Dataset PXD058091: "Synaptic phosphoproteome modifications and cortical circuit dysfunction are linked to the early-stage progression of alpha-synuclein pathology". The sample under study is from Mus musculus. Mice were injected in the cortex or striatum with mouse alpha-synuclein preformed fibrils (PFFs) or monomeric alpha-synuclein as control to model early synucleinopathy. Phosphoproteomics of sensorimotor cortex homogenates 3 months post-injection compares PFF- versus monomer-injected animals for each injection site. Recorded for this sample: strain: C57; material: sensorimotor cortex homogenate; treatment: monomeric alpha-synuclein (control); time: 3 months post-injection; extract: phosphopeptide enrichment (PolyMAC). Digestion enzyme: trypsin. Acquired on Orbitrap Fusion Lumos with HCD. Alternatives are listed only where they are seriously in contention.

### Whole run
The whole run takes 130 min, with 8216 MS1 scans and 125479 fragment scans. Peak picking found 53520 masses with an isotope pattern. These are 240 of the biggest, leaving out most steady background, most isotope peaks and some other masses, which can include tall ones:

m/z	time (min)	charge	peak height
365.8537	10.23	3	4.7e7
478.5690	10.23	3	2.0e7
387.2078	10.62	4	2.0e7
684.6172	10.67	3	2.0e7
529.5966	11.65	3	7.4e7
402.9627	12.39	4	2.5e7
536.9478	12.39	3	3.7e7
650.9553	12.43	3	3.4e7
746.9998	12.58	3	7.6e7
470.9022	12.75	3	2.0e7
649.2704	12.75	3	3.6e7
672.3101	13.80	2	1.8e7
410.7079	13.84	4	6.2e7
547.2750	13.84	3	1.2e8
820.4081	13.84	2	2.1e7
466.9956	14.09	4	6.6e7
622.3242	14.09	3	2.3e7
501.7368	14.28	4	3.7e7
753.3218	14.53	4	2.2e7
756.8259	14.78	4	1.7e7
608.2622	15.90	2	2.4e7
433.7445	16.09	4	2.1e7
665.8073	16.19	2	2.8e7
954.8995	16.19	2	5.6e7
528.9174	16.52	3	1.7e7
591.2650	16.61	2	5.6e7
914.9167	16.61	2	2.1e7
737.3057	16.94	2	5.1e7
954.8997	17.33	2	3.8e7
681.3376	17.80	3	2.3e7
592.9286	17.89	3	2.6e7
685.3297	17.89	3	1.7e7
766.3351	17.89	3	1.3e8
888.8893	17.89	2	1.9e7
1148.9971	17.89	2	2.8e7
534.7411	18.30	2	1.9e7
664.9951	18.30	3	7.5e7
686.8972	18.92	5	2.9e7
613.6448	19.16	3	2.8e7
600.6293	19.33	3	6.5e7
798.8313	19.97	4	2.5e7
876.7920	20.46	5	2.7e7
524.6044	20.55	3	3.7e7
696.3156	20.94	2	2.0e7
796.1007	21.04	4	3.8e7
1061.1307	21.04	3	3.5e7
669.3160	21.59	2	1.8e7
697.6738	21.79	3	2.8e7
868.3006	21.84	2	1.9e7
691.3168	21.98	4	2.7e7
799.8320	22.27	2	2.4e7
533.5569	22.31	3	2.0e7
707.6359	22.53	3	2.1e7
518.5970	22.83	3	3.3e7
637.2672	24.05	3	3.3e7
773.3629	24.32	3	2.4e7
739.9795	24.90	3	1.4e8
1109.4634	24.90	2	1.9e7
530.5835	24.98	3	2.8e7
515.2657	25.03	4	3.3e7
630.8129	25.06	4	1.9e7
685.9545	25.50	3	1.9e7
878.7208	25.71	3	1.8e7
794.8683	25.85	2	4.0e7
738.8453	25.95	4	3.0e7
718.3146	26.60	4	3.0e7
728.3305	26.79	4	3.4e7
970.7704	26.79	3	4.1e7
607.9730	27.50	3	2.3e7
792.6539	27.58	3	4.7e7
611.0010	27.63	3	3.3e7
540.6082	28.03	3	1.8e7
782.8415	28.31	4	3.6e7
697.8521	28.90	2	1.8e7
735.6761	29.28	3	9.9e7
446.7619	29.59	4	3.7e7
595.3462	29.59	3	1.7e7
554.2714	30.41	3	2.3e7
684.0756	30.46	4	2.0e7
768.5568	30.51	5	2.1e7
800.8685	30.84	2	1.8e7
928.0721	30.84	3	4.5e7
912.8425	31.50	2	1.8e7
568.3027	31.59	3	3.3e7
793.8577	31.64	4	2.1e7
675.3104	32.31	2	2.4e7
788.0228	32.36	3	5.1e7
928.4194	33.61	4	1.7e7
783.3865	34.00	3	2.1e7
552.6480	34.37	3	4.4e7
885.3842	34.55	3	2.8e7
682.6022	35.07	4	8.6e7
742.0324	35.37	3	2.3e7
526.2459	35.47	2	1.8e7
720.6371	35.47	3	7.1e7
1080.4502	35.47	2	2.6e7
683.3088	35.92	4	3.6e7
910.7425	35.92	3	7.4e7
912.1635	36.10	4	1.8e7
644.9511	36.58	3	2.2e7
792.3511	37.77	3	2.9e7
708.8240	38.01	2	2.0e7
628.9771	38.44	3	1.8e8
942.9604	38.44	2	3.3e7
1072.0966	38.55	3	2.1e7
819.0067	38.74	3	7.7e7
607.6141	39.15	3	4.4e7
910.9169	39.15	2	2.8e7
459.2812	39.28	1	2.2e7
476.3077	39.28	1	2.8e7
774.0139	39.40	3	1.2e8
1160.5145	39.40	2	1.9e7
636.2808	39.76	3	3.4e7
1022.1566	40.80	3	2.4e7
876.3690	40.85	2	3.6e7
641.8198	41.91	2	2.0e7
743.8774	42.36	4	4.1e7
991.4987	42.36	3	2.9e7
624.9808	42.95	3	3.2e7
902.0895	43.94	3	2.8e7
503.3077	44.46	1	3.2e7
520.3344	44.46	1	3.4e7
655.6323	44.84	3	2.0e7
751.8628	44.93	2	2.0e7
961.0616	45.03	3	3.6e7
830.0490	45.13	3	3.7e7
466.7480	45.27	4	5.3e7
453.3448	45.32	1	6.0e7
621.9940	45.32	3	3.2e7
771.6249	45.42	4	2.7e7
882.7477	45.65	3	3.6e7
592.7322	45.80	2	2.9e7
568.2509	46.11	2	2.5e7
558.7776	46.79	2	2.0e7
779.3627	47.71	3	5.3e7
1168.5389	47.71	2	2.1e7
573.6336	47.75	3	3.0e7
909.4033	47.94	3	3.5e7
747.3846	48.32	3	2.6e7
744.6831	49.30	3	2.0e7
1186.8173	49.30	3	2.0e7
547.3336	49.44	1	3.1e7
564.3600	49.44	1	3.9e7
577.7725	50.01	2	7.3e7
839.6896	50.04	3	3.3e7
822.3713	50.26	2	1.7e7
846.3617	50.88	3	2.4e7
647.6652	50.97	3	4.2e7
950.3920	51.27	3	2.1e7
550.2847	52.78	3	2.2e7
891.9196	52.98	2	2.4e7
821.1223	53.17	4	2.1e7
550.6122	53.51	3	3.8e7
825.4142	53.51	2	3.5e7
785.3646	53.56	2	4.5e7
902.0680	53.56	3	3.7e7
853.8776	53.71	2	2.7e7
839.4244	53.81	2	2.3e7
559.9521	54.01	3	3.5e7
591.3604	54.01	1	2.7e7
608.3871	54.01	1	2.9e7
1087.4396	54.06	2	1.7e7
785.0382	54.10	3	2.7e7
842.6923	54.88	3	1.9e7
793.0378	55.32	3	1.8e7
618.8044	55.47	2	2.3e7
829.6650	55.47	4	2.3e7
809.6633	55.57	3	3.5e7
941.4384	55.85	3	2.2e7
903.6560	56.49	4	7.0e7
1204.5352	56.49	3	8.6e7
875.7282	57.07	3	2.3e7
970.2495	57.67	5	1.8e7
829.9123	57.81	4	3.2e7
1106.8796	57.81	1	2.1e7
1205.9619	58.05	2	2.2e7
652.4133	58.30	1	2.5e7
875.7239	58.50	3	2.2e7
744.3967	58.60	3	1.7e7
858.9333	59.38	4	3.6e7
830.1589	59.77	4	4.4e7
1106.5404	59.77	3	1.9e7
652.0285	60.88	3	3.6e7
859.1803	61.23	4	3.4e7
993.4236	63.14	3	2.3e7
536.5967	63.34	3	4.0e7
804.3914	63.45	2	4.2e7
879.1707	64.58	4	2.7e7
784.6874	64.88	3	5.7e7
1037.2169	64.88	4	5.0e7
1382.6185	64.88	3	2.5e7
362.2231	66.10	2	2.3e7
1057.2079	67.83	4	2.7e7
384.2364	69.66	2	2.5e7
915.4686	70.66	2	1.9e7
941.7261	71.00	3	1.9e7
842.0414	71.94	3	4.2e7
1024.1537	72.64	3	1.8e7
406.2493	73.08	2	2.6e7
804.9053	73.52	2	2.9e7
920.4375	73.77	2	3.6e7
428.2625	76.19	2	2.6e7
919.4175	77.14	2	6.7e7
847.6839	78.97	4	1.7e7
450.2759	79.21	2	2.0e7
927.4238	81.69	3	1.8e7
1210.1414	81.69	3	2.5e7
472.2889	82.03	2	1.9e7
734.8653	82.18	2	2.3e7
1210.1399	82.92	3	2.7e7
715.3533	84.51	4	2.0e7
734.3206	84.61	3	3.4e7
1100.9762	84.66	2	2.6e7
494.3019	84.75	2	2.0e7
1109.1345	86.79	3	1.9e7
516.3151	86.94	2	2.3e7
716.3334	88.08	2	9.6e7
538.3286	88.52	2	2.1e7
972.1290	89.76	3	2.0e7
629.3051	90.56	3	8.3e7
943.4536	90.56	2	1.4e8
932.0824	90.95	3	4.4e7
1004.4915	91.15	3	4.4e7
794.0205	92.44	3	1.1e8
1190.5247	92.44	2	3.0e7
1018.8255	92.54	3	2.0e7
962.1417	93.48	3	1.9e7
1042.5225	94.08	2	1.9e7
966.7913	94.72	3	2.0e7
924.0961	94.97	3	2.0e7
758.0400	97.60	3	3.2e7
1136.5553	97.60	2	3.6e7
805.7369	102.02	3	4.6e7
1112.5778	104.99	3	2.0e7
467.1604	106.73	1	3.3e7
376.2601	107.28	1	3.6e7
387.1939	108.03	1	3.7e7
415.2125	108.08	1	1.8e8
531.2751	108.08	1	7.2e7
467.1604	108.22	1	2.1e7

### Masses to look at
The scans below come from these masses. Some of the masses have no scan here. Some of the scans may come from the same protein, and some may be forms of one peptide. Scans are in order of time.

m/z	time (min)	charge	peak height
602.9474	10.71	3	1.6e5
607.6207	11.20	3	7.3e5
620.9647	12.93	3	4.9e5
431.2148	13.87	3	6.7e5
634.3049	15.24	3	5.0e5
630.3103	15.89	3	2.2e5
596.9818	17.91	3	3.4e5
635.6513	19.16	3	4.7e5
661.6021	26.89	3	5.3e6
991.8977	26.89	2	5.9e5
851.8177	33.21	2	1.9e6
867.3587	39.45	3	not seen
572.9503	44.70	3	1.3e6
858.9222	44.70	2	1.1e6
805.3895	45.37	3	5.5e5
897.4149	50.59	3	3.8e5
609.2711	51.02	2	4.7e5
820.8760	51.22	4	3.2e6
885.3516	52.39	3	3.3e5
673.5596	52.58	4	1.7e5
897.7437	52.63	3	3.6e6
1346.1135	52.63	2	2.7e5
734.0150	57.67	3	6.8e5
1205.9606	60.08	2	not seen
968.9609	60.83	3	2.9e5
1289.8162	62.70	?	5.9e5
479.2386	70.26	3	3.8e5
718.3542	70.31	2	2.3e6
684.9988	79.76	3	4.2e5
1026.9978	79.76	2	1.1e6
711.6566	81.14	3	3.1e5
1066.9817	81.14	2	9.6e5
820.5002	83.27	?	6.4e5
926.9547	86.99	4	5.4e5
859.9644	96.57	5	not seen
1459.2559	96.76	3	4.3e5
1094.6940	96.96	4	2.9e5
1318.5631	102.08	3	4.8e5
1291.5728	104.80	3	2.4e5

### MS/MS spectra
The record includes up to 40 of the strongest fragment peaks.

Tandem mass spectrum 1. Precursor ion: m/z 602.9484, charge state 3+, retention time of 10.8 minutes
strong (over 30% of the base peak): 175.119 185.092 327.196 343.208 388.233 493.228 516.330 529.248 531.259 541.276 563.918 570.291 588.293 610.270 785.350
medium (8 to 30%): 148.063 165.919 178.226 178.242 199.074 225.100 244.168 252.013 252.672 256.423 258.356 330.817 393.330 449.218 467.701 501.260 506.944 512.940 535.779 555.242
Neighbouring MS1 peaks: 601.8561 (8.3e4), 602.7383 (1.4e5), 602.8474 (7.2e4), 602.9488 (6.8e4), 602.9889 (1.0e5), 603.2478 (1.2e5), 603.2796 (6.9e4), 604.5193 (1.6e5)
Identified fragments:
* 501.260 = y5
* 588.293 = y6
* 535.779 = y11^2
* 185.092 = b2
* 570.291 = b6
* 610.270 = b12^2
Ranked matches:
* SPGEAKS(ph)PGEAKSPGEAK: 0.50
* S(ph)PGEAKSPGEAKSPGEAK: 0.40
Positional isomers that this scan does not fully resolve.
Source protein: Neurofilament heavy polypeptide (Nefh, P19246)

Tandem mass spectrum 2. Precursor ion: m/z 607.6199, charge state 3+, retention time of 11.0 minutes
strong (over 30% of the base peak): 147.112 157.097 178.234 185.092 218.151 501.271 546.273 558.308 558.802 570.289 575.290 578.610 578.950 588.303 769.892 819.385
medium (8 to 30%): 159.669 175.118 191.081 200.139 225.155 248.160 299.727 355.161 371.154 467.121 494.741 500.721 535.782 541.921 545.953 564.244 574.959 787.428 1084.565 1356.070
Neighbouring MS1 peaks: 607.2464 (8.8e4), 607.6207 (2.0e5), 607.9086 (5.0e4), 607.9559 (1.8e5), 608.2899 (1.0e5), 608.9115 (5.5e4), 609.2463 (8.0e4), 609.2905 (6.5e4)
Identified fragments:
* 147.112 = y1
* 218.151 = y2
* 501.271 = y5
* 588.303 = y6
* 787.428 = y8
* 535.782 = y11^2
* 578.610 = y17^3
* 185.092 = b2
* 200.139 = y2-H2O
* 570.289 = y6-H2O
* 769.892 = y16-H3PO4^2
* 157.097 = a2
* 574.959 = parent-H3PO4^3
* 355.161 = PGEA internal
* 575.290 = parent-H3PO4^3+i
* 578.950 = y17^3+i
Ranked matches:
* SPAEAKS(ph)PGEAKSPGEAK: 0.65
* SPGEAKS(ph)PAEAKSPGEAK: 0.25
The evidence is split between these peptides.

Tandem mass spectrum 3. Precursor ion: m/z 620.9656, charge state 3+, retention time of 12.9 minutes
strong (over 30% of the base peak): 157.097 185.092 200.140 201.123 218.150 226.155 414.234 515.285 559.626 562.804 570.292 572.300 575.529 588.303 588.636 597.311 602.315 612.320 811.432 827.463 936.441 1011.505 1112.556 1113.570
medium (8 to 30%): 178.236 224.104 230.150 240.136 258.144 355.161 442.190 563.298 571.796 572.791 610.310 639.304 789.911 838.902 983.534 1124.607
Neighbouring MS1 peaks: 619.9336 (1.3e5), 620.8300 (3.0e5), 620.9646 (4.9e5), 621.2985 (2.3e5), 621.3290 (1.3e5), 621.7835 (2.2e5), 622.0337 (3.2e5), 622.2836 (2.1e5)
Identified fragments:
* 218.150 = y2
* 515.285 = y5
* 258.144 = y5^2
* 602.315 = y6
* 827.463 = y8
* 414.234 = y8^2
* 1124.607 = y11
* 562.804 = y11^2
* 838.902 = y16^2
* 185.092 = b2
* 442.190 = b5
* 570.292 = b6
* 200.140 = y2-H2O
* 201.123 = y2-NH3
* 597.311 = y12-H3PO4^2
* 789.911 = y16-H3PO4^2
* 224.104 = b3-H2O
* 639.304 = b7-H3PO4
* 936.441 = b10-H3PO4
* 157.097 = a2
* 588.303 = parent-H3PO4^3
* 226.155 = PK internal
* 355.161 = PGEA internal
* 588.636 = parent-H3PO4^3+i
Ranked matches:
* SPGEAKS(ph)PAEPKSPAEAK: 0.90
Source protein: Neurofilament heavy polypeptide (Nefh, P19246)

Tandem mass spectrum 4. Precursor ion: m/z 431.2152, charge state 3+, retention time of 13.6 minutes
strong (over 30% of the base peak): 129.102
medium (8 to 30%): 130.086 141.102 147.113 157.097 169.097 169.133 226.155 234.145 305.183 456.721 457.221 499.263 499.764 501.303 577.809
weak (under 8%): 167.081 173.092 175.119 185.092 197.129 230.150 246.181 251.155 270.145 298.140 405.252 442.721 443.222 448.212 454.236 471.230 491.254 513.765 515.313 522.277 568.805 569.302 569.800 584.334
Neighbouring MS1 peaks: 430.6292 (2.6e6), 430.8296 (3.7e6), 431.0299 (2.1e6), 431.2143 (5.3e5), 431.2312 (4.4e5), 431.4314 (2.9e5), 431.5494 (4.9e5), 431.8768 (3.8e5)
Identified fragments:
* 147.113 = y1
* 246.181 = y2
* 515.313 = y5
* 454.236 = y8^2
* 185.092 = b2
* 129.102 = y1-H2O
* 130.086 = y1-NH3
* 584.334 = y6-H3PO4
* 167.081 = b2-H2O
* 157.097 = a2
* 270.145 = PAT internal
* 298.140 = PAE internal
Ranked matches:
* SPAEPKS(ph)PATVK: 0.98
Source protein: Neurofilament heavy polypeptide (Nefh, P19246)

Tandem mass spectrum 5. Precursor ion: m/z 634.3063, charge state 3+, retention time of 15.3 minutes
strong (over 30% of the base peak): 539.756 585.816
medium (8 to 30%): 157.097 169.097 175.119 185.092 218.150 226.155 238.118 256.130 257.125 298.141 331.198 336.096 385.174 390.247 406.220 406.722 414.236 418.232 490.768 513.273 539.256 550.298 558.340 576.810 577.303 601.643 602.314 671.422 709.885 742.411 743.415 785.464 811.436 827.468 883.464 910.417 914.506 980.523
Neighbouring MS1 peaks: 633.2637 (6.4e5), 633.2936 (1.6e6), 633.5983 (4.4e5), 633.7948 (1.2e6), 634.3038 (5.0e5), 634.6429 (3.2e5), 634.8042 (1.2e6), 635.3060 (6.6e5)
Identified fragments:
* 218.150 = y2
* 418.232 = y4
* 602.314 = y6
* 827.468 = y8
* 414.236 = y8^2
* 185.092 = b2
* 256.130 = b3
* 385.174 = b4
* 709.885 = y14-H3PO4^2
* 238.118 = b3-H2O
* 157.097 = a2
* 601.643 = parent-H3PO4^3
* 298.141 = PAE internal
* 336.096 = S(ph)PA internal
Ranked matches:
* SPAEPKS(ph)PAEPKSPAEAK: 0.90
Source protein: Neurofilament heavy polypeptide (Nefh, P19246)

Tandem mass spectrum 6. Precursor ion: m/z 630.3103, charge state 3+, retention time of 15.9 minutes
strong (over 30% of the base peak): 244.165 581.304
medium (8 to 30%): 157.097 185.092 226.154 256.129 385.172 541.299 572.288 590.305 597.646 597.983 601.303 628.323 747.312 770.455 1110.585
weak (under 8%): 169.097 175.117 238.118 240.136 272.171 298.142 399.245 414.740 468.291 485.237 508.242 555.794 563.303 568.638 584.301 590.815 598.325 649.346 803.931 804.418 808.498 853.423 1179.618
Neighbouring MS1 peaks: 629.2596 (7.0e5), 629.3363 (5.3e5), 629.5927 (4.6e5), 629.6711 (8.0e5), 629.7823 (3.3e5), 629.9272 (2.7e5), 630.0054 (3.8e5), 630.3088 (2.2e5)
Identified fragments:
* 244.165 = y2
* 541.299 = y5
* 1110.585 = y11
* 555.794 = y11^2
* 185.092 = b2
* 256.129 = b3
* 385.172 = b4
* 226.154 = y2-H2O
* 590.305 = y12-H3PO4^2
* 803.931 = y16-H3PO4^2
* 238.118 = b3-H2O
* 157.097 = a2
* 597.646 = parent-H3PO4^3
* 298.142 = PAE internal
* 597.983 = parent-H3PO4^3+i
Ranked matches:
* SPAEVKS(ph)PGEAKSPAEPK: 0.90
Source protein: Neurofilament heavy polypeptide (Nefh, P19246)

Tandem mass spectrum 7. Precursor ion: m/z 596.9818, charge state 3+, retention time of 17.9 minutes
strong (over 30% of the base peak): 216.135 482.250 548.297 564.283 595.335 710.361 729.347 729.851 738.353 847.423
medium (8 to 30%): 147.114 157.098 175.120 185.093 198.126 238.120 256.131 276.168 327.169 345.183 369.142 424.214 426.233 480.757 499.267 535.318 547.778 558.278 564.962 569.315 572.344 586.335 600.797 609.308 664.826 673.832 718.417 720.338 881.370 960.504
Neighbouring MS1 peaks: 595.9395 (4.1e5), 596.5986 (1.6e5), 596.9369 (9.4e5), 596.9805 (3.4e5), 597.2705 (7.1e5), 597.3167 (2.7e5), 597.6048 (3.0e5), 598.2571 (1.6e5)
Identified fragments:
* 147.114 = y1
* 572.344 = y6
* 185.093 = b2
* 256.131 = b3
* 327.169 = b4
* 426.233 = b5
* 609.308 = b12^2
* 569.315 = y12-H3PO4^2
* 718.417 = y15-H3PO4^2
* 238.120 = b3-H2O
* 157.098 = a2
Ranked matches:
* SPAAVKS(ph)PAEAKSPAAVK: 0.85
* something else: 0.15
Source protein: Neurofilament heavy polypeptide (Nefh, P19246)

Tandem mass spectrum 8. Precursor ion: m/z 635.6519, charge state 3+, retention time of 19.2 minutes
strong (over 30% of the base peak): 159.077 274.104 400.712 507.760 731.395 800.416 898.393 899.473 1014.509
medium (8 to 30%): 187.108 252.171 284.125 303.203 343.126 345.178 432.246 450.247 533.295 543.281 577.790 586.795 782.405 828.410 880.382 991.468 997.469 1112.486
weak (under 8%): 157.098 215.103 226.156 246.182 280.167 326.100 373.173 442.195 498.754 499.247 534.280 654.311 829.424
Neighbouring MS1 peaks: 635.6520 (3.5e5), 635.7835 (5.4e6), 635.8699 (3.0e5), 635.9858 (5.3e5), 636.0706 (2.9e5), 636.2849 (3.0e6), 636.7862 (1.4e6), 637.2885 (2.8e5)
Identified fragments:
* 246.182 = y2
* 498.754 = b10^2
* 534.280 = b11^2
* 157.098 = a2
Ranked matches:
* SPAEVKSPAEAKS(ph)PAEVK: 0.45
* S(ph)PAEVKSPAEAKSPAEVK: 0.10
* something else: 0.45
Positional isomers that this scan does not fully resolve.
Source protein: Neurofilament heavy polypeptide (Nefh, P19246), if the peptide is right

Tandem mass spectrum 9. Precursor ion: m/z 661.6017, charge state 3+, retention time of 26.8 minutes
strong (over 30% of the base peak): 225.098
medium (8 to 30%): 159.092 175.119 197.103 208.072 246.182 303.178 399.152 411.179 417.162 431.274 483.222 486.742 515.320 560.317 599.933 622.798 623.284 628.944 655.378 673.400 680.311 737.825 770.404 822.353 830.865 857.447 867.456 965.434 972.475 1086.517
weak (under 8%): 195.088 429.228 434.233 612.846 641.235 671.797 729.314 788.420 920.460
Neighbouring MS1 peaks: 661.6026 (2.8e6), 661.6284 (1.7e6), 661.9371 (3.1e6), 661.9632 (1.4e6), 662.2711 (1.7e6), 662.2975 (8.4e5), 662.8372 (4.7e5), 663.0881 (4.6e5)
Identified fragments:
* 175.119 = y1
* 303.178 = y3
* 431.274 = y4
* 560.317 = y5
* 673.400 = y6
* 225.098 = b2
* 411.179 = b3
* 641.235 = b5
* 857.447 = y8-H3PO4
* 429.228 = y8-H3PO4^2
* 972.475 = y9-H3PO4
* 486.742 = y9-H3PO4^2
* 1086.517 = y10-H3PO4
* 622.798 = y12-H3PO4^2
* 680.311 = y13-H3PO4^2
* 737.825 = y14-H3PO4^2
* 830.865 = y15-H3PO4^2
* 197.103 = a2
* 628.944 = parent-H3PO4^3
* 159.092 = immonium W
Ranked matches:
* SHWDDGTNDS(ph)DLEKGAR: 0.99
Source protein: Microtubule-associated protein 1A (Map1a, Q9QYR6)

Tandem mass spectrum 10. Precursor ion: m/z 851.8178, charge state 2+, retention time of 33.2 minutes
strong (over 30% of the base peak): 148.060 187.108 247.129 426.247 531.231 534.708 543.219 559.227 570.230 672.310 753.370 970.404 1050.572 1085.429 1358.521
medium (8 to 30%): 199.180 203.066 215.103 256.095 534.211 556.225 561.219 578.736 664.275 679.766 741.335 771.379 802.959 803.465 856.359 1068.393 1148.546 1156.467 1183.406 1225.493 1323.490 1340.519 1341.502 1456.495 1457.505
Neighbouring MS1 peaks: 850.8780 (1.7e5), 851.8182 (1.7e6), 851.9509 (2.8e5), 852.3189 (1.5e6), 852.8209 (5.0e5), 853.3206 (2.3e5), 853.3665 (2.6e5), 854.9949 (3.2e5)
Identified fragments:
* 148.060 = y1
* 247.129 = y2
* 559.227 = b5
* 672.310 = b6
* 1183.406 = b10
* 1456.495 = b13
* 741.335 = b7-H3PO4
* 856.359 = b8-H3PO4
* 970.404 = b9-H3PO4
* 1085.429 = b10-H3PO4
* 543.219 = b10-H3PO4^2
* 1156.467 = b11-H3PO4
* 578.736 = b11-H3PO4^2
* 1358.521 = b13-H3PO4
* 679.766 = b13-H3PO4^2
* 531.231 = a5
* 187.108 = DV-CO internal
* 203.066 = SD internal
* 215.103 = DV internal
* 1457.505 = b13+i
Ranked matches:
* GSNYHLS(ph)DNDASDVE: 0.99
Source protein: Proton myo-inositol cotransporter (Slc2a13, Q3UHK1)

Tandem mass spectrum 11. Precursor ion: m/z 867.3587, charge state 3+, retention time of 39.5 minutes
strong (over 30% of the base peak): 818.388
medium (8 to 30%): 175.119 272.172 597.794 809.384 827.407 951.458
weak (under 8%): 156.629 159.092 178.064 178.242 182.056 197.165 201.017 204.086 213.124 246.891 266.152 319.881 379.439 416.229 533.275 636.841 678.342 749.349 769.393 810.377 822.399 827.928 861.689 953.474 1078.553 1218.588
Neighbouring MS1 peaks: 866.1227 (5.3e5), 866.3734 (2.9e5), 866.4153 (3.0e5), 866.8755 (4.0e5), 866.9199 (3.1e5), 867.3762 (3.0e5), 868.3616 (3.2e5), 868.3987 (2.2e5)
Identified fragments: none
Ranked matches: unassigned

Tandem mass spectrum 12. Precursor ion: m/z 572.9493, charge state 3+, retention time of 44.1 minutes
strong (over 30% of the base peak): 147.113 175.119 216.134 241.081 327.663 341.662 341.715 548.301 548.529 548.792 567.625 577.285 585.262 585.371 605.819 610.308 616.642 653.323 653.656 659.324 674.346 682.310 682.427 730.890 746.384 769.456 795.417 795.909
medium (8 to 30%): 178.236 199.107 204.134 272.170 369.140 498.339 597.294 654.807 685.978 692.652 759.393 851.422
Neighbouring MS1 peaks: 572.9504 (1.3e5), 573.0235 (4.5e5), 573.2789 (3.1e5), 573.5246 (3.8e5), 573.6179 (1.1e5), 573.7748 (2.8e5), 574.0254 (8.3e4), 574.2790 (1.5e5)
Identified fragments:
* 175.119 = y1
* 272.170 = y2
* 498.339 = y4
* 585.371 = y5
* 682.427 = y6
* 341.715 = y6^2
* 769.456 = y7
* 585.262 = b7-H3PO4
* 682.310 = b8-H3PO4
* 341.662 = b8-H3PO4^2
* 674.346 = b15-H3PO4^2
Ranked matches:
* KGSDGAS(ph)PPASPSIIPR: 0.90
* KGS(ph)DGASPPASPSIIPR: 0.10
Positional isomers that this scan does not fully resolve.
Source protein: Mitogen-activated protein kinase kinase kinase 10 (Map3k10, Q66L42)

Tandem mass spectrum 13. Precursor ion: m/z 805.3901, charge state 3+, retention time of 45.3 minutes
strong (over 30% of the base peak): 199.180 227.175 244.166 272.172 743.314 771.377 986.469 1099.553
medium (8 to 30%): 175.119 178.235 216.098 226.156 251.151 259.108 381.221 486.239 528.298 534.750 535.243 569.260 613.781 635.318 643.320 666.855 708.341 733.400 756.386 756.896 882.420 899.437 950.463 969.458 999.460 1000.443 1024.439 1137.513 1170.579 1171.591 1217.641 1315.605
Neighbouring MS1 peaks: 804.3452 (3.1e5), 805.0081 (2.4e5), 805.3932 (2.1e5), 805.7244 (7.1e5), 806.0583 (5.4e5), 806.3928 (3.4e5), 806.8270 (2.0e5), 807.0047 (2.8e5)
Identified fragments:
* 244.166 = y2
* 381.221 = y3
* 528.298 = y4
* 643.320 = y5
* 771.377 = y6
* 899.437 = y7
* 986.469 = y8
* 1099.553 = y9
* 1170.579 = y10
* 227.175 = b2
* 999.460 = b9
* 1315.605 = b13
* 226.156 = y2-H2O
* 733.400 = b7-H3PO4
* 534.750 = b10-H2O^2
* 535.243 = b10-NH3^2
* 613.781 = b12-H2O^2
* 199.180 = a2
* 216.098 = SQ internal
* 1171.591 = y10+i
Ranked matches:
* IIVNSHS(ph)PASSAAISQQDFHPK: 0.75
* IIVNS(ph)HSPASSAAISQQDFHPK: 0.15
Positional isomers that this scan does not fully resolve.
Source protein: Ubiquitin carboxyl-terminal hydrolase 24 (Usp24, B1AY13)

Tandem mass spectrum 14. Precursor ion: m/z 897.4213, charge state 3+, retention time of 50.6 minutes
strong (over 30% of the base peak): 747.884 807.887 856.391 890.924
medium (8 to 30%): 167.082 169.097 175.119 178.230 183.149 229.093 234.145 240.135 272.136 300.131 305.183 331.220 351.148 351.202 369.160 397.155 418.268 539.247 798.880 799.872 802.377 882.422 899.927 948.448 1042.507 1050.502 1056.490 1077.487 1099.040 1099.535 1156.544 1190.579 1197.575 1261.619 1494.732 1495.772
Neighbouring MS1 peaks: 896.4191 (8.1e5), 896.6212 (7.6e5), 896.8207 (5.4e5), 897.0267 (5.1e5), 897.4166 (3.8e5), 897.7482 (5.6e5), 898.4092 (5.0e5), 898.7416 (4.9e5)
Identified fragments:
* 175.119 = y1
* 331.220 = y2
* 807.887 = y15^2
* 169.097 = b2
* 798.880 = y15-H2O^2
* 890.924 = y17-H3PO4^2
* 351.202 = b4-H2O
Ranked matches:
* APISLSQDPS(ph)PPLNGSTTSC(cam)GPDRR: 0.60
* APIS(ph)LSQDPSPPLNGSTTSC(cam)GPDRR: 0.10
* APISLSQDPSPPLNGSTTS(ph)C(cam)GPDRR: 0.05
* APISLS(ph)QDPSPPLNGSTTSC(cam)GPDRR: 0.05
* something else: 0.20
Positional isomers that this scan does not fully resolve.
Source protein: Microtubule-associated protein 1A (Map1a, Q9QYR6), if the peptide is right

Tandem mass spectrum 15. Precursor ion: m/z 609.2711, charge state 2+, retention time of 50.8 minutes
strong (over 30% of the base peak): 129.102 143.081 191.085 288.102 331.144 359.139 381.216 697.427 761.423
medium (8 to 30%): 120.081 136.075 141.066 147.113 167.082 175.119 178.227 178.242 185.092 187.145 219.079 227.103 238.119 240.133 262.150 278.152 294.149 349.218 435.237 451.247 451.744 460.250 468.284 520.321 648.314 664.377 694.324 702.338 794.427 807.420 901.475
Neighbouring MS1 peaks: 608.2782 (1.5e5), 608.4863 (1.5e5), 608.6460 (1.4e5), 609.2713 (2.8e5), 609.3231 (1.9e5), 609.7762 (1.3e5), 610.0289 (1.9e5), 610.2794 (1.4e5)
Identified fragments:
* 147.113 = y1
* 294.149 = y2
* 520.321 = y4
* 664.377 = y6
* 761.423 = y7
* 381.216 = y7^2
* 219.079 = b2
* 129.102 = y1-H2O
* 697.427 = y7-CH4SO
* 349.218 = y7-CH4SO^2
* 901.475 = y9-H3PO4
* 451.247 = y9-H3PO4^2
* 288.102 = b3-H3PO4
* 359.139 = b4-H3PO4
* 191.085 = a2
* 468.284 = PGSLL internal
* 451.744 = y9-H3PO4^2+i
Ranked matches:
* SMS(ph)APGSLLM(ox)K: 0.99
Source protein: Calcium/calmodulin-dependent protein kinase kinase 1 (Camkk1, Q8VBY2)

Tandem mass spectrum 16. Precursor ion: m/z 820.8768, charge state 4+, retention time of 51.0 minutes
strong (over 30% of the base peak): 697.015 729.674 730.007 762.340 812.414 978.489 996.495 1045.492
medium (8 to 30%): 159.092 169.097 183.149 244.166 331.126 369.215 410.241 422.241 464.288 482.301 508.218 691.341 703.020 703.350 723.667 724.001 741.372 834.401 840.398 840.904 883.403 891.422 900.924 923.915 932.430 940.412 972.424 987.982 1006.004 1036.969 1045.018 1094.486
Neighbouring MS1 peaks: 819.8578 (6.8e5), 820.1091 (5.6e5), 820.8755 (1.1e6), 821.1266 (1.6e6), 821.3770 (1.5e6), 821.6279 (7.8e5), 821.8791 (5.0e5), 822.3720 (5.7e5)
Identified fragments:
* 244.166 = y2
* 508.218 = y4
* 1094.486 = y19^2
* 762.340 = y20^3
* 169.097 = b2
* 369.215 = b4
* 482.301 = b5
* 812.414 = b8
* 996.495 = b10
* 891.422 = b25^3
* 410.241 = y4-H3PO4
* 883.403 = y16-H3PO4^2
* 940.412 = y17-H3PO4^2
* 1045.492 = y19-H3PO4^2
* 464.288 = b5-H2O
* 978.489 = b10-H2O
* 331.126 = SQD internal
* 422.241 = PPLN internal
Ranked matches:
* APISLSQDPSPPLNGS(ph)TTSC(cam)GPDRRTPS(ph)PK: 0.30
* APISLSQDPSPPLNGSTTS(ph)C(cam)GPDRRTPS(ph)PK: 0.20
* APISLSQDPSPPLNGST(ph)TSC(cam)GPDRRTPS(ph)PK: 0.15
* APISLSQDPSPPLNGSTT(ph)SC(cam)GPDRRTPS(ph)PK: 0.15
* something else: 0.20
Positional isomers that this scan does not fully resolve.
Source protein: Microtubule-associated protein 1A (Map1a, Q9QYR6), if the peptide is right

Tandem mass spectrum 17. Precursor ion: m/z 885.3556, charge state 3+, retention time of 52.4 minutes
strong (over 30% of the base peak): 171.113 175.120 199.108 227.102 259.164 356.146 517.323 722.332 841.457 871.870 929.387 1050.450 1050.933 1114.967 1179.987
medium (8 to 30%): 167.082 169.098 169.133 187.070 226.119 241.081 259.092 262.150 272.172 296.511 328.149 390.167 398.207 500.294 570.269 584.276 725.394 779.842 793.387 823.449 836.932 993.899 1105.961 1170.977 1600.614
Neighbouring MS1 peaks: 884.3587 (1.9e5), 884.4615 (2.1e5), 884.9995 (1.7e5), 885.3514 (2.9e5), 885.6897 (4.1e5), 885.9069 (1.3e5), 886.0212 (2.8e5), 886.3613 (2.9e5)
Identified fragments:
* 175.120 = y1
* 262.150 = y2
* 517.323 = y4
* 259.164 = y4^2
* 398.207 = y6^2
* 584.276 = y9^2
* 722.332 = y11^2
* 779.842 = y12^2
* 199.108 = b2
* 328.149 = b3
* 570.269 = b5
* 929.387 = b8
* 500.294 = y4-NH3
* 871.870 = y14-H3PO4^2
* 993.899 = y16-H3PO4^2
* 1050.450 = y17-H3PO4^2
* 1114.967 = y18-H3PO4^2
* 171.113 = a2
* 227.102 = PE internal
* 241.081 = EE-H2O internal
* 259.092 = EE internal
* 356.146 = PEE internal
Ranked matches:
* TPEELEDDS(ph)DFEQEDYDVRSR: 0.99
Source protein: Catenin alpha-2 (Ctnna2, Q61301)

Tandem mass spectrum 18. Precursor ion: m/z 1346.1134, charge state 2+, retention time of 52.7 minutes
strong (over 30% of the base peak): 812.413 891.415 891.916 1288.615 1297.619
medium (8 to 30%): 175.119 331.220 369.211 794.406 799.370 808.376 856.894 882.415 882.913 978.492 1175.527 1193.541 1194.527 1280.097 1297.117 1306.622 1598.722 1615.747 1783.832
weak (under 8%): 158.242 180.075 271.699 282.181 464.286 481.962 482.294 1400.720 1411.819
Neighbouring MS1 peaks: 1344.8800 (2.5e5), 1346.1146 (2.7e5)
Identified fragments:
* 175.119 = y1
* 331.220 = y2
* 1193.541 = y11
* 1615.747 = y15
* 808.376 = y15^2
* 282.181 = b3
* 369.211 = b4
* 482.294 = b5
* 812.413 = b8
* 1175.527 = y11-H2O
* 1598.722 = y15-NH3
* 799.370 = y15-H2O^2
* 891.415 = y17-H3PO4^2
* 464.286 = b5-H2O
* 794.406 = b8-H2O
* 978.492 = b10-H3PO4
* 1297.117 = parent-H3PO4^2
* 891.916 = y17-H3PO4^2+i
Ranked matches:
* APISLSQDPS(ph)PPLN(deam)GSTTSC(cam)GPDRR: 0.90
Source protein: Microtubule-associated protein 1A (Map1a, Q9QYR6)

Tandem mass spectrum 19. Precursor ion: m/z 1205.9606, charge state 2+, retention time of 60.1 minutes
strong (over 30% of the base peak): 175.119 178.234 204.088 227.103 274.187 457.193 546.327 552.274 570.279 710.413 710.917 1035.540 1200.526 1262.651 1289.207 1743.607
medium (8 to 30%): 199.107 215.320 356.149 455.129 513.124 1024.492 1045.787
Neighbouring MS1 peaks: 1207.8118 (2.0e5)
Relative to scan 17, this peptide measures about 243.14 Da lighter. Recurring here: scan 17's b2, b5 and y1. Moved by the same mass: that scan's y4 to 274.187 (y2 here).
Identified fragments:
* 175.119 = y1
* 274.187 = y2
* 552.274 = y4
* 1200.526 = y9
* 199.107 = b2
* 457.193 = b4
* 570.279 = b5
* 227.103 = PE internal
Ranked matches:
* TPEELEDDS(ph)DFEQEDYDVR: 0.90
Source protein: Catenin alpha-2 (Ctnna2, Q61301)

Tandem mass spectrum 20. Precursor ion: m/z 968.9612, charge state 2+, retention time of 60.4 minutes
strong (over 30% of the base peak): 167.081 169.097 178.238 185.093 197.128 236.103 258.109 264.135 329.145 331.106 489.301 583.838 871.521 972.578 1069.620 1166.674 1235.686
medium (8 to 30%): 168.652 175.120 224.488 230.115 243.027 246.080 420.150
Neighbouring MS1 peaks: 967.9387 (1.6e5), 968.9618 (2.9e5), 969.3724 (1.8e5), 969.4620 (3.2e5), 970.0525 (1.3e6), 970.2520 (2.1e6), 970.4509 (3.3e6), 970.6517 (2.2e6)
Identified fragments:
* 489.301 = y5
* 871.521 = y9
* 1069.620 = y11
* 1166.674 = y12
* 583.838 = y12^2
* 420.150 = b4
* 1235.686 = y13-H3PO4
* 331.106 = b3-H2O
* 167.081 = PS-H2O internal
* 169.097 = AP internal
* 185.093 = PS internal
* 230.115 = GAT internal
Ranked matches:
* STC(cam)APSS(ph)PPTPATLGATIK: 0.75
* STC(cam)APS(ph)SPPTPATLGATIK: 0.10
* something else: 0.15
Positional isomers that this scan does not fully resolve.
Source protein: GRB2-associated and regulator of MAPK protein (Garem1, Q3UFT3)

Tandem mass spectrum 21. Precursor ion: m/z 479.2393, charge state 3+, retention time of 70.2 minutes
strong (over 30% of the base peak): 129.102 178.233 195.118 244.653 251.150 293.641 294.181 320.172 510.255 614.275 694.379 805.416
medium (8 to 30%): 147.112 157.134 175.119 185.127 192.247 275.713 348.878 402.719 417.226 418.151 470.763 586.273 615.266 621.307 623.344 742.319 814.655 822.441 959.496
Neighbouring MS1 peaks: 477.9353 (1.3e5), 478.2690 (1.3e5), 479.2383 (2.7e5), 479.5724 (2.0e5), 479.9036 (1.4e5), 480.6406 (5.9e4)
Identified fragments:
* 147.112 = y1
* 294.181 = y2
* 510.255 = y4
* 623.344 = y5
* 694.379 = y6
* 822.441 = y7
* 251.150 = b2
* 418.151 = b3
* 614.275 = b5
* 742.319 = b6
* 129.102 = y1-H2O
* 805.416 = y7-NH3
* 402.719 = y7-H2O^2
* 320.172 = b3-H3PO4
* 417.226 = b4-H3PO4
* 586.273 = a5
* 157.134 = AL-CO internal
* 185.127 = AL internal
Ranked matches:
* HIS(ph)PVQALSEFK: 0.99
Source protein: Catenin alpha-2 (Ctnna2, Q61301)

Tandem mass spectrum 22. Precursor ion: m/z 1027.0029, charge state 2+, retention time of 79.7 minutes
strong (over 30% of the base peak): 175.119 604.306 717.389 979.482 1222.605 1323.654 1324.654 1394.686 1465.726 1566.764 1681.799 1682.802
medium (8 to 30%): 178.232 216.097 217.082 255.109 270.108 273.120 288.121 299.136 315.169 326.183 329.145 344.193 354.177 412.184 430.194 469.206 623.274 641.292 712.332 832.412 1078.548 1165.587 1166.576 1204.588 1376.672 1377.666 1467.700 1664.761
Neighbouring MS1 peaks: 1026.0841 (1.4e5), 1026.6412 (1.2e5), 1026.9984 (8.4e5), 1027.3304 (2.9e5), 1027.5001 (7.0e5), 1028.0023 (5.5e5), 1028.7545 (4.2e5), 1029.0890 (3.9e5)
Identified fragments:
* 175.119 = y1
* 604.306 = y5
* 717.389 = y6
* 832.412 = y7
* 979.482 = y8
* 1078.548 = y9
* 1165.587 = y10
* 1222.605 = y11
* 1323.654 = y12
* 1394.686 = y13
* 1465.726 = y14
* 1566.764 = y15
* 1681.799 = y16
* 216.097 = b3
* 273.120 = b4
* 1204.588 = y11-H2O
* 1376.672 = y13-H2O
* 1377.666 = y13-NH3
* 1664.761 = y16-NH3
* 255.109 = b4-H2O
* 354.177 = b5-H2O
* 469.206 = b6-H2O
* 641.292 = b8-H2O
* 712.332 = b9-H2O
* 217.082 = DT internal
* 270.108 = DTA-H2O internal
* 288.121 = DTA internal
* 329.145 = GGVD internal
* 430.194 = DISN internal
* 1324.654 = y12+i
* 1682.802 = y16+i
Ranked matches:
* GTGGVDTAATGSVFDISNLDR: 0.99
Source protein: Creatine kinase U-type, mitochondrial (Ckmt1, P30275)

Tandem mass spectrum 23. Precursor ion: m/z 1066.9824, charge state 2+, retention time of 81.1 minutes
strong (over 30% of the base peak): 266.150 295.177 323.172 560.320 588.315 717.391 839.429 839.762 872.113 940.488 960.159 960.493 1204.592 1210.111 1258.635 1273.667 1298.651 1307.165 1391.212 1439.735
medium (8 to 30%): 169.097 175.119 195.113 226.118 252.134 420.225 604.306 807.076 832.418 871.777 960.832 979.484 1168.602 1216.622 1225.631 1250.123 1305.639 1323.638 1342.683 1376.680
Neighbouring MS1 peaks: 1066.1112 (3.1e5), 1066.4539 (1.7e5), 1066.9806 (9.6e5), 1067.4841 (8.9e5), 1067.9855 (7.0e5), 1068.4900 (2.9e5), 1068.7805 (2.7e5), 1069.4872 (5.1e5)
Against scan 22, this peptide measures about 79.96 Da heavier. Shared peaks include scan 22's y1, y5, y6, y7 and y8.
Identified fragments:
* 175.119 = y1
* 604.306 = y5
* 717.391 = y6
* 832.418 = y7
* 979.484 = y8
* 1204.592 = y11-H3PO4
* 1305.639 = y12-H3PO4
* 1376.680 = y13-H3PO4
Ranked matches:
* GTGGVDTAATGS(ph)VFDISNLDR: 0.80
* GTGGVDTAAT(ph)GSVFDISNLDR: 0.05
Positional isomers that this scan does not fully resolve.
Source protein: Creatine kinase U-type, mitochondrial (Ckmt1, P30275)

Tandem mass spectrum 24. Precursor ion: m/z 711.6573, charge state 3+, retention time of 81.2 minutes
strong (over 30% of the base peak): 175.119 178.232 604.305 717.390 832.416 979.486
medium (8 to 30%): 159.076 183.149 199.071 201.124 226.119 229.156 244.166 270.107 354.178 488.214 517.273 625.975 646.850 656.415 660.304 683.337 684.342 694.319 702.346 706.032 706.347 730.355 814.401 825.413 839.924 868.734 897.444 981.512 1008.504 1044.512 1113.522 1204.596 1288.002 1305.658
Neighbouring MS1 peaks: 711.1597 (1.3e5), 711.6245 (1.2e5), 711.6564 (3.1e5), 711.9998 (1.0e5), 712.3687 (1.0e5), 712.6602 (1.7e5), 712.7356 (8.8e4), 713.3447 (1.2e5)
Against scan 22, this peptide measures about 79.96 Da heavier. Recurring here: scan 22's y1, y5, y6, y7 and y8.
Identified fragments:
* 175.119 = y1
* 517.273 = y4
* 604.305 = y5
* 717.390 = y6
* 832.416 = y7
* 979.486 = y8
* 159.076 = b2
* 814.401 = y7-H2O
* 1204.596 = y11-H3PO4
* 354.178 = b5-H2O
* 201.124 = IS internal
Ranked matches:
* GTGGVDTAATGS(ph)VFDISNLDR: 0.75
* GTGGVDTAAT(ph)GSVFDISNLDR: 0.05
* something else: 0.20
Positional isomers that this scan does not fully resolve.
Source protein: Creatine kinase U-type, mitochondrial (Ckmt1, P30275)

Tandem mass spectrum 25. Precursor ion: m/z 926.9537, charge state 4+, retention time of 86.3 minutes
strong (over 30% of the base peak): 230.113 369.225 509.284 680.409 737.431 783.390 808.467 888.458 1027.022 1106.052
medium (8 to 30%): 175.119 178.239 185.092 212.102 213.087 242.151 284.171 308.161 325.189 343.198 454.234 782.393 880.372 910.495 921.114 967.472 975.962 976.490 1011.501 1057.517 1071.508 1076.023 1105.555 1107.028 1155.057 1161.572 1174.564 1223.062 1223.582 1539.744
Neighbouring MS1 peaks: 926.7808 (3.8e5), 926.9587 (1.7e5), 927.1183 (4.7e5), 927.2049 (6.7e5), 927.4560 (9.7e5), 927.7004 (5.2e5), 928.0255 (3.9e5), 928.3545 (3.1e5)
Identified fragments:
* 175.119 = y1
* 369.225 = y3
* 680.409 = y6
* 737.431 = y7
* 808.467 = y8
* 1106.052 = y21-NH3^2
* 1223.062 = b23-H2O^2
* 242.151 = LAG internal
* 325.189 = PNL internal
* 343.198 = ASLA internal
Ranked matches:
* SAEKELSSAVS(ph)PPNLHSDTPTFSYASLAGPTIPPR: 0.20
* S(ph)AEKELSSAVSPPNLHSDTPTFSYASLAGPTIPPR: 0.10
* SAEKELSSAVSPPNLHSDTPTFSY(ph)ASLAGPTIPPR: 0.10
* SAEKELS(ph)SAVSPPNLHSDTPTFSYASLAGPTIPPR: 0.05
* something else: 0.55
Positional isomers that this scan does not fully resolve.
Source protein: Microtubule-associated protein 1A (Map1a, Q9QYR6), if the peptide is right

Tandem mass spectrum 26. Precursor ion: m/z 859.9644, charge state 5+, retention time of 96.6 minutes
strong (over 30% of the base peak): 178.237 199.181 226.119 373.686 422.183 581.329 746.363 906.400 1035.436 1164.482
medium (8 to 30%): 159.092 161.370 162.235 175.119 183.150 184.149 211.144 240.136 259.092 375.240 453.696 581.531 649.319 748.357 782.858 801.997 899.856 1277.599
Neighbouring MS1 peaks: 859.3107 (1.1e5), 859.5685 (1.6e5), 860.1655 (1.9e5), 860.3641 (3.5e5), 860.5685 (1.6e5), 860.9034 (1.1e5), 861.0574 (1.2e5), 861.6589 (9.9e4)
Identified fragments:
* 175.119 = y1
* 422.183 = y3
* 649.319 = y5
* 746.363 = y6
* 373.686 = y6^2
* 906.400 = y7
* 453.696 = y7^2
* 1035.436 = y8
* 1164.482 = y9
* 899.856 = y14^2
* 199.181 = a2
* 183.150 = IP-CO internal
* 211.144 = IP internal
* 226.119 = QP internal
* 259.092 = EE internal
* 581.329 = PLLEQ internal
Ranked matches:
* LIPLLEQPVTEDDS(ph)EEEFFDAPC(cam)S(ph)PLEEC(cam)PQVSC(cam)R: 0.35
* LIPLLEQPVT(ph)EDDSEEEFFDAPC(cam)S(ph)PLEEC(cam)PQVSC(cam)R: 0.20
* something else: 0.45
Positional isomers that this scan does not fully resolve.
Source protein: Intermembrane lipid transfer protein VPS13A (Vps13a, Q5H8C4), if the peptide is right

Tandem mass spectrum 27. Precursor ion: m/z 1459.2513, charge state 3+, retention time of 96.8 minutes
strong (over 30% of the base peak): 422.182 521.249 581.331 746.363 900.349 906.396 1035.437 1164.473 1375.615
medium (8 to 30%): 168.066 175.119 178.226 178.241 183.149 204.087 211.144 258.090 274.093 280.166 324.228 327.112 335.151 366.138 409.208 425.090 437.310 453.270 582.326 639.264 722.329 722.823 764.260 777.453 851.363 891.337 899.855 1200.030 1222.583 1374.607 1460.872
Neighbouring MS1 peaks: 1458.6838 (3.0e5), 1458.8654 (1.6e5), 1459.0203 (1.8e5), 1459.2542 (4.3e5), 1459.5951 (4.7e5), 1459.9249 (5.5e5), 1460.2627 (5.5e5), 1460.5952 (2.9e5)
Identified fragments:
* 175.119 = y1
* 335.151 = y2
* 422.182 = y3
* 521.249 = y4
* 746.363 = y6
* 906.396 = y7
* 1035.437 = y8
* 1164.473 = y9
* 1374.607 = y11
* 899.855 = y14^2
* 324.228 = b3
* 437.310 = b4
* 722.329 = y12-H3PO4^2
* 891.337 = y14-NH3^2
* 183.149 = IP-CO internal
* 211.144 = IP internal
* 258.090 = PC(cam) internal
* 425.090 = PC(cam)S(ph) internal
* 453.270 = PLLE internal
* 581.331 = PLLEQ internal
* 900.349 = y14^2+i
* 1375.615 = y11+i
Ranked matches:
* LIPLLEQPVT(ph)EDDS(ph)EEEFFDAPC(cam)S(ph)PLEEC(cam)PQVSC(cam)R: 0.60
* something else: 0.40
Source protein: Intermembrane lipid transfer protein VPS13A (Vps13a, Q5H8C4), if the peptide is right

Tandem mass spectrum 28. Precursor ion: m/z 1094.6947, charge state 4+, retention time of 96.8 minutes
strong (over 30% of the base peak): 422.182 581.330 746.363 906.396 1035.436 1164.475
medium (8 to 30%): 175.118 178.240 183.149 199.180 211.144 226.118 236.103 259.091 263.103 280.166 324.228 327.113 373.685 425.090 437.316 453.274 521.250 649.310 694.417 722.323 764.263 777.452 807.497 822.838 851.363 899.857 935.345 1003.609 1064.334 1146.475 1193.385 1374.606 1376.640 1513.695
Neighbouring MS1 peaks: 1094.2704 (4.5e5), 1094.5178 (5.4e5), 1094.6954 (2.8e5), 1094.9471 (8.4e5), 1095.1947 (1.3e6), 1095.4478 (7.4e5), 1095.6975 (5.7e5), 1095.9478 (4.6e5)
Identified fragments:
* 175.118 = y1
* 422.182 = y3
* 521.250 = y4
* 649.310 = y5
* 746.363 = y6
* 373.685 = y6^2
* 906.396 = y7
* 1035.436 = y8
* 1164.475 = y9
* 1374.606 = y11
* 899.857 = y14^2
* 324.228 = b3
* 437.316 = b4
* 807.497 = b7
* 1003.609 = b9
* 1146.475 = y9-H2O
* 722.323 = y12-H3PO4^2
* 199.180 = a2
* 183.149 = IP-CO internal
* 211.144 = IP internal
* 226.118 = QP internal
* 259.091 = EE internal
* 263.103 = FD internal
* 425.090 = PC(cam)S(ph) internal
* 453.274 = PLLE internal
* 581.330 = PLLEQ internal
Ranked matches:
* LIPLLEQPVT(ph)EDDS(ph)EEEFFDAPC(cam)S(ph)PLEEC(cam)PQVSC(cam)R: 0.70
* something else: 0.30
Source protein: Intermembrane lipid transfer protein VPS13A (Vps13a, Q5H8C4), if the peptide is right

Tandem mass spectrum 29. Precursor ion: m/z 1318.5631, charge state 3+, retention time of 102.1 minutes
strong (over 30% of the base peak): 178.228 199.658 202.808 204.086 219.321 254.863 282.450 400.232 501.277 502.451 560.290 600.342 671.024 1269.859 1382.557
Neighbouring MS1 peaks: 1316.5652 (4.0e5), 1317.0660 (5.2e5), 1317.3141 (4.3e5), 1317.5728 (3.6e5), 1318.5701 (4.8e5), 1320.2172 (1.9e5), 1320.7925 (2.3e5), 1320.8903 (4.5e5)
Identified fragments:
* 400.232 = y4
* 501.277 = y5
* 600.342 = y6
Ranked matches:
* TDIPAC(cam)EES(ph)PTPTLEEVC(cam)AWAQS(ph)FDNLMVTPAGR as its M+1 isotope: 0.20
* TDIPAC(cam)EES(ph)PT(ph)PTLEEVC(cam)AWAQSFDNLMVTPAGR as its M+1 isotope: 0.10
* TDIPAC(cam)EESPT(ph)PTLEEVC(cam)AWAQS(ph)FDNLMVTPAGR as its M+1 isotope: 0.10
* something else: 0.60
Positional isomers that this scan does not fully resolve.
Source protein: Regulator of G-protein signaling 20 (Rgs20, Q9QZB1), if the peptide is right

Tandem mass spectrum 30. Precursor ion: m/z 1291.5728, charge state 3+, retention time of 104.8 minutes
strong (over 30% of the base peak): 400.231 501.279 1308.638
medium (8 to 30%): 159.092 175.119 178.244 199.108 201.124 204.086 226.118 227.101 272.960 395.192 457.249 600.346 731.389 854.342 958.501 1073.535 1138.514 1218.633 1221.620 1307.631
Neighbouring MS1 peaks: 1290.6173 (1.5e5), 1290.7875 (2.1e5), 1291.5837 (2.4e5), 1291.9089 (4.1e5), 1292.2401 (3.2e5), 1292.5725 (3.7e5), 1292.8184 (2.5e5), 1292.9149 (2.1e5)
Identified fragments:
* 175.119 = y1
* 400.231 = y4
* 501.279 = y5
* 600.346 = y6
* 731.389 = y7
* 958.501 = y9
* 1073.535 = y10
* 1307.631 = y12
* 199.108 = PT internal
* 201.124 = VT internal
* 226.118 = PAG internal
* 159.092 = immonium W
Ranked matches:
* TDIPAC(cam)EES(ph)PTPTLEEVC(cam)AWAQSFDNLMVTPAGR: 0.35
* TDIPAC(cam)EESPT(ph)PTLEEVC(cam)AWAQSFDNLMVTPAGR: 0.15
* something else: 0.50
Positional isomers that this scan does not fully resolve.
Source protein: Regulator of G-protein signaling 20 (Rgs20, Q9QZB1), if the peptide is right

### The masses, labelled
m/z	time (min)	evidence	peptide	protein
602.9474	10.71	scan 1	SPGEAKS(ph)PGEAKSPGEAK (site uncertain)	Nefh
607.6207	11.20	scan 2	SPAEAKS(ph)PGEAKSPGEAK (uncertain)	-
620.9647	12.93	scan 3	SPGEAKS(ph)PAEPKSPAEAK	Nefh
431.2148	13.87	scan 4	SPAEPKS(ph)PATVK	Nefh
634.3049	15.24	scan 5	SPAEPKS(ph)PAEPKSPAEAK	Nefh
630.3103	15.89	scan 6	SPAEVKS(ph)PGEAKSPAEPK	Nefh
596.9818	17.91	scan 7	SPAAVKS(ph)PAEAKSPAAVK	Nefh
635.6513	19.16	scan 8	SPAEVKSPAEAKS(ph)PAEVK (only a guess)	Nefh, if the peptide is right
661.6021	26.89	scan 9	SHWDDGTNDS(ph)DLEKGAR	Map1a
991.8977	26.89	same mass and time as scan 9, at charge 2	SHWDDGTNDS(ph)DLEKGAR	Map1a
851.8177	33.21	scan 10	GSNYHLS(ph)DNDASDVE	Slc2a13
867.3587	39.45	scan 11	unlabelled	-
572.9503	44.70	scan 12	KGSDGAS(ph)PPASPSIIPR (site uncertain)	Map3k10
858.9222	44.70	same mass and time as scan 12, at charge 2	KGSDGAS(ph)PPASPSIIPR (site uncertain)	Map3k10
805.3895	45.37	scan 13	IIVNSHS(ph)PASSAAISQQDFHPK (site uncertain)	Usp24
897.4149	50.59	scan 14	APISLSQDPS(ph)PPLNGSTTSC(cam)GPDRR (uncertain)	Map1a, if the peptide is right
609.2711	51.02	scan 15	SMS(ph)APGSLLM(ox)K	Camkk1
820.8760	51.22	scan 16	APISLSQDPSPPLNGS(ph)TTSC(cam)GPDRRTPS(ph)PK (only a guess)	Map1a, if the peptide is right
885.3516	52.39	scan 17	TPEELEDDS(ph)DFEQEDYDVRSR	Ctnna2
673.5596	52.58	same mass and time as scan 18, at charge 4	APISLSQDPS(ph)PPLN(deam)GSTTSC(cam)GPDRR	Map1a
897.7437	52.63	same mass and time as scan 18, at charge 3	APISLSQDPS(ph)PPLN(deam)GSTTSC(cam)GPDRR	Map1a
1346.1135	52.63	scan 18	APISLSQDPS(ph)PPLN(deam)GSTTSC(cam)GPDRR	Map1a
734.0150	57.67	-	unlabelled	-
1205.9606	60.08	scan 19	TPEELEDDS(ph)DFEQEDYDVR	Ctnna2
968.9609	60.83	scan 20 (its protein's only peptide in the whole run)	STC(cam)APSS(ph)PPTPATLGATIK (site uncertain)	Garem1 (rests on one peptide)
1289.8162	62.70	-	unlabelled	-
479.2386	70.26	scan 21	HIS(ph)PVQALSEFK	Ctnna2
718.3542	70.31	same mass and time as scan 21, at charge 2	HIS(ph)PVQALSEFK	Ctnna2
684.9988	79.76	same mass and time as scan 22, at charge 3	GTGGVDTAATGSVFDISNLDR	Ckmt1
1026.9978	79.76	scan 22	GTGGVDTAATGSVFDISNLDR	Ckmt1
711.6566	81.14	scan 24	GTGGVDTAATGS(ph)VFDISNLDR (site uncertain)	Ckmt1
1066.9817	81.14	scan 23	GTGGVDTAATGS(ph)VFDISNLDR (site uncertain)	Ckmt1
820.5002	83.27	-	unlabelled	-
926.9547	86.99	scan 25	SAEKELSSAVS(ph)PPNLHSDTPTFSYASLAGPTIPPR (only a guess)	Map1a, if the peptide is right
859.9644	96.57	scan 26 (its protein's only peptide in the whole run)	LIPLLEQPVTEDDS(ph)EEEFFDAPC(cam)S(ph)PLEEC(cam)PQVSC(cam)R (only a guess)	Vps13a, if the peptide is right (rests on one peptide)
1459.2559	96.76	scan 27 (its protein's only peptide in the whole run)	LIPLLEQPVT(ph)EDDS(ph)EEEFFDAPC(cam)S(ph)PLEEC(cam)PQVSC(cam)R (uncertain)	Vps13a, if the peptide is right (rests on one peptide)
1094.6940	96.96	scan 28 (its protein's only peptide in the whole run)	LIPLLEQPVT(ph)EDDS(ph)EEEFFDAPC(cam)S(ph)PLEEC(cam)PQVSC(cam)R (uncertain)	Vps13a, if the peptide is right (rests on one peptide)
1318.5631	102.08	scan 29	TDIPAC(cam)EES(ph)PTPTLEEVC(cam)AWAQS(ph)FDNLMVTPAGR as its M+1 isotope (only a guess)	Rgs20, if the peptide is right
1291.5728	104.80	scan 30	TDIPAC(cam)EES(ph)PTPTLEEVC(cam)AWAQSFDNLMVTPAGR (only a guess)	Rgs20, if the peptide is right

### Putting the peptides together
- Scans 1, 3, 4, 5, 6 and 7: 6 peptides of Neurofilament heavy polypeptide (Nefh, P19246). These scans cover residues 541-588, 673-696 and 721-738 of its 1090 residues. Scan 8 may belong here too.
- Scans 9 and 18: 2 peptides of Microtubule-associated protein 1A (Map1a, Q9QYR6). These scans cover residues 2039-2063 and 2073-2089 of its 2776 residues. Scans 14, 16 and 25 may belong here too.
- Scans 17, 19 and 21: 3 peptides of Catenin alpha-2 (Ctnna2, Q61301). These scans cover residues 632-652 and 937-948 of its 953 residues.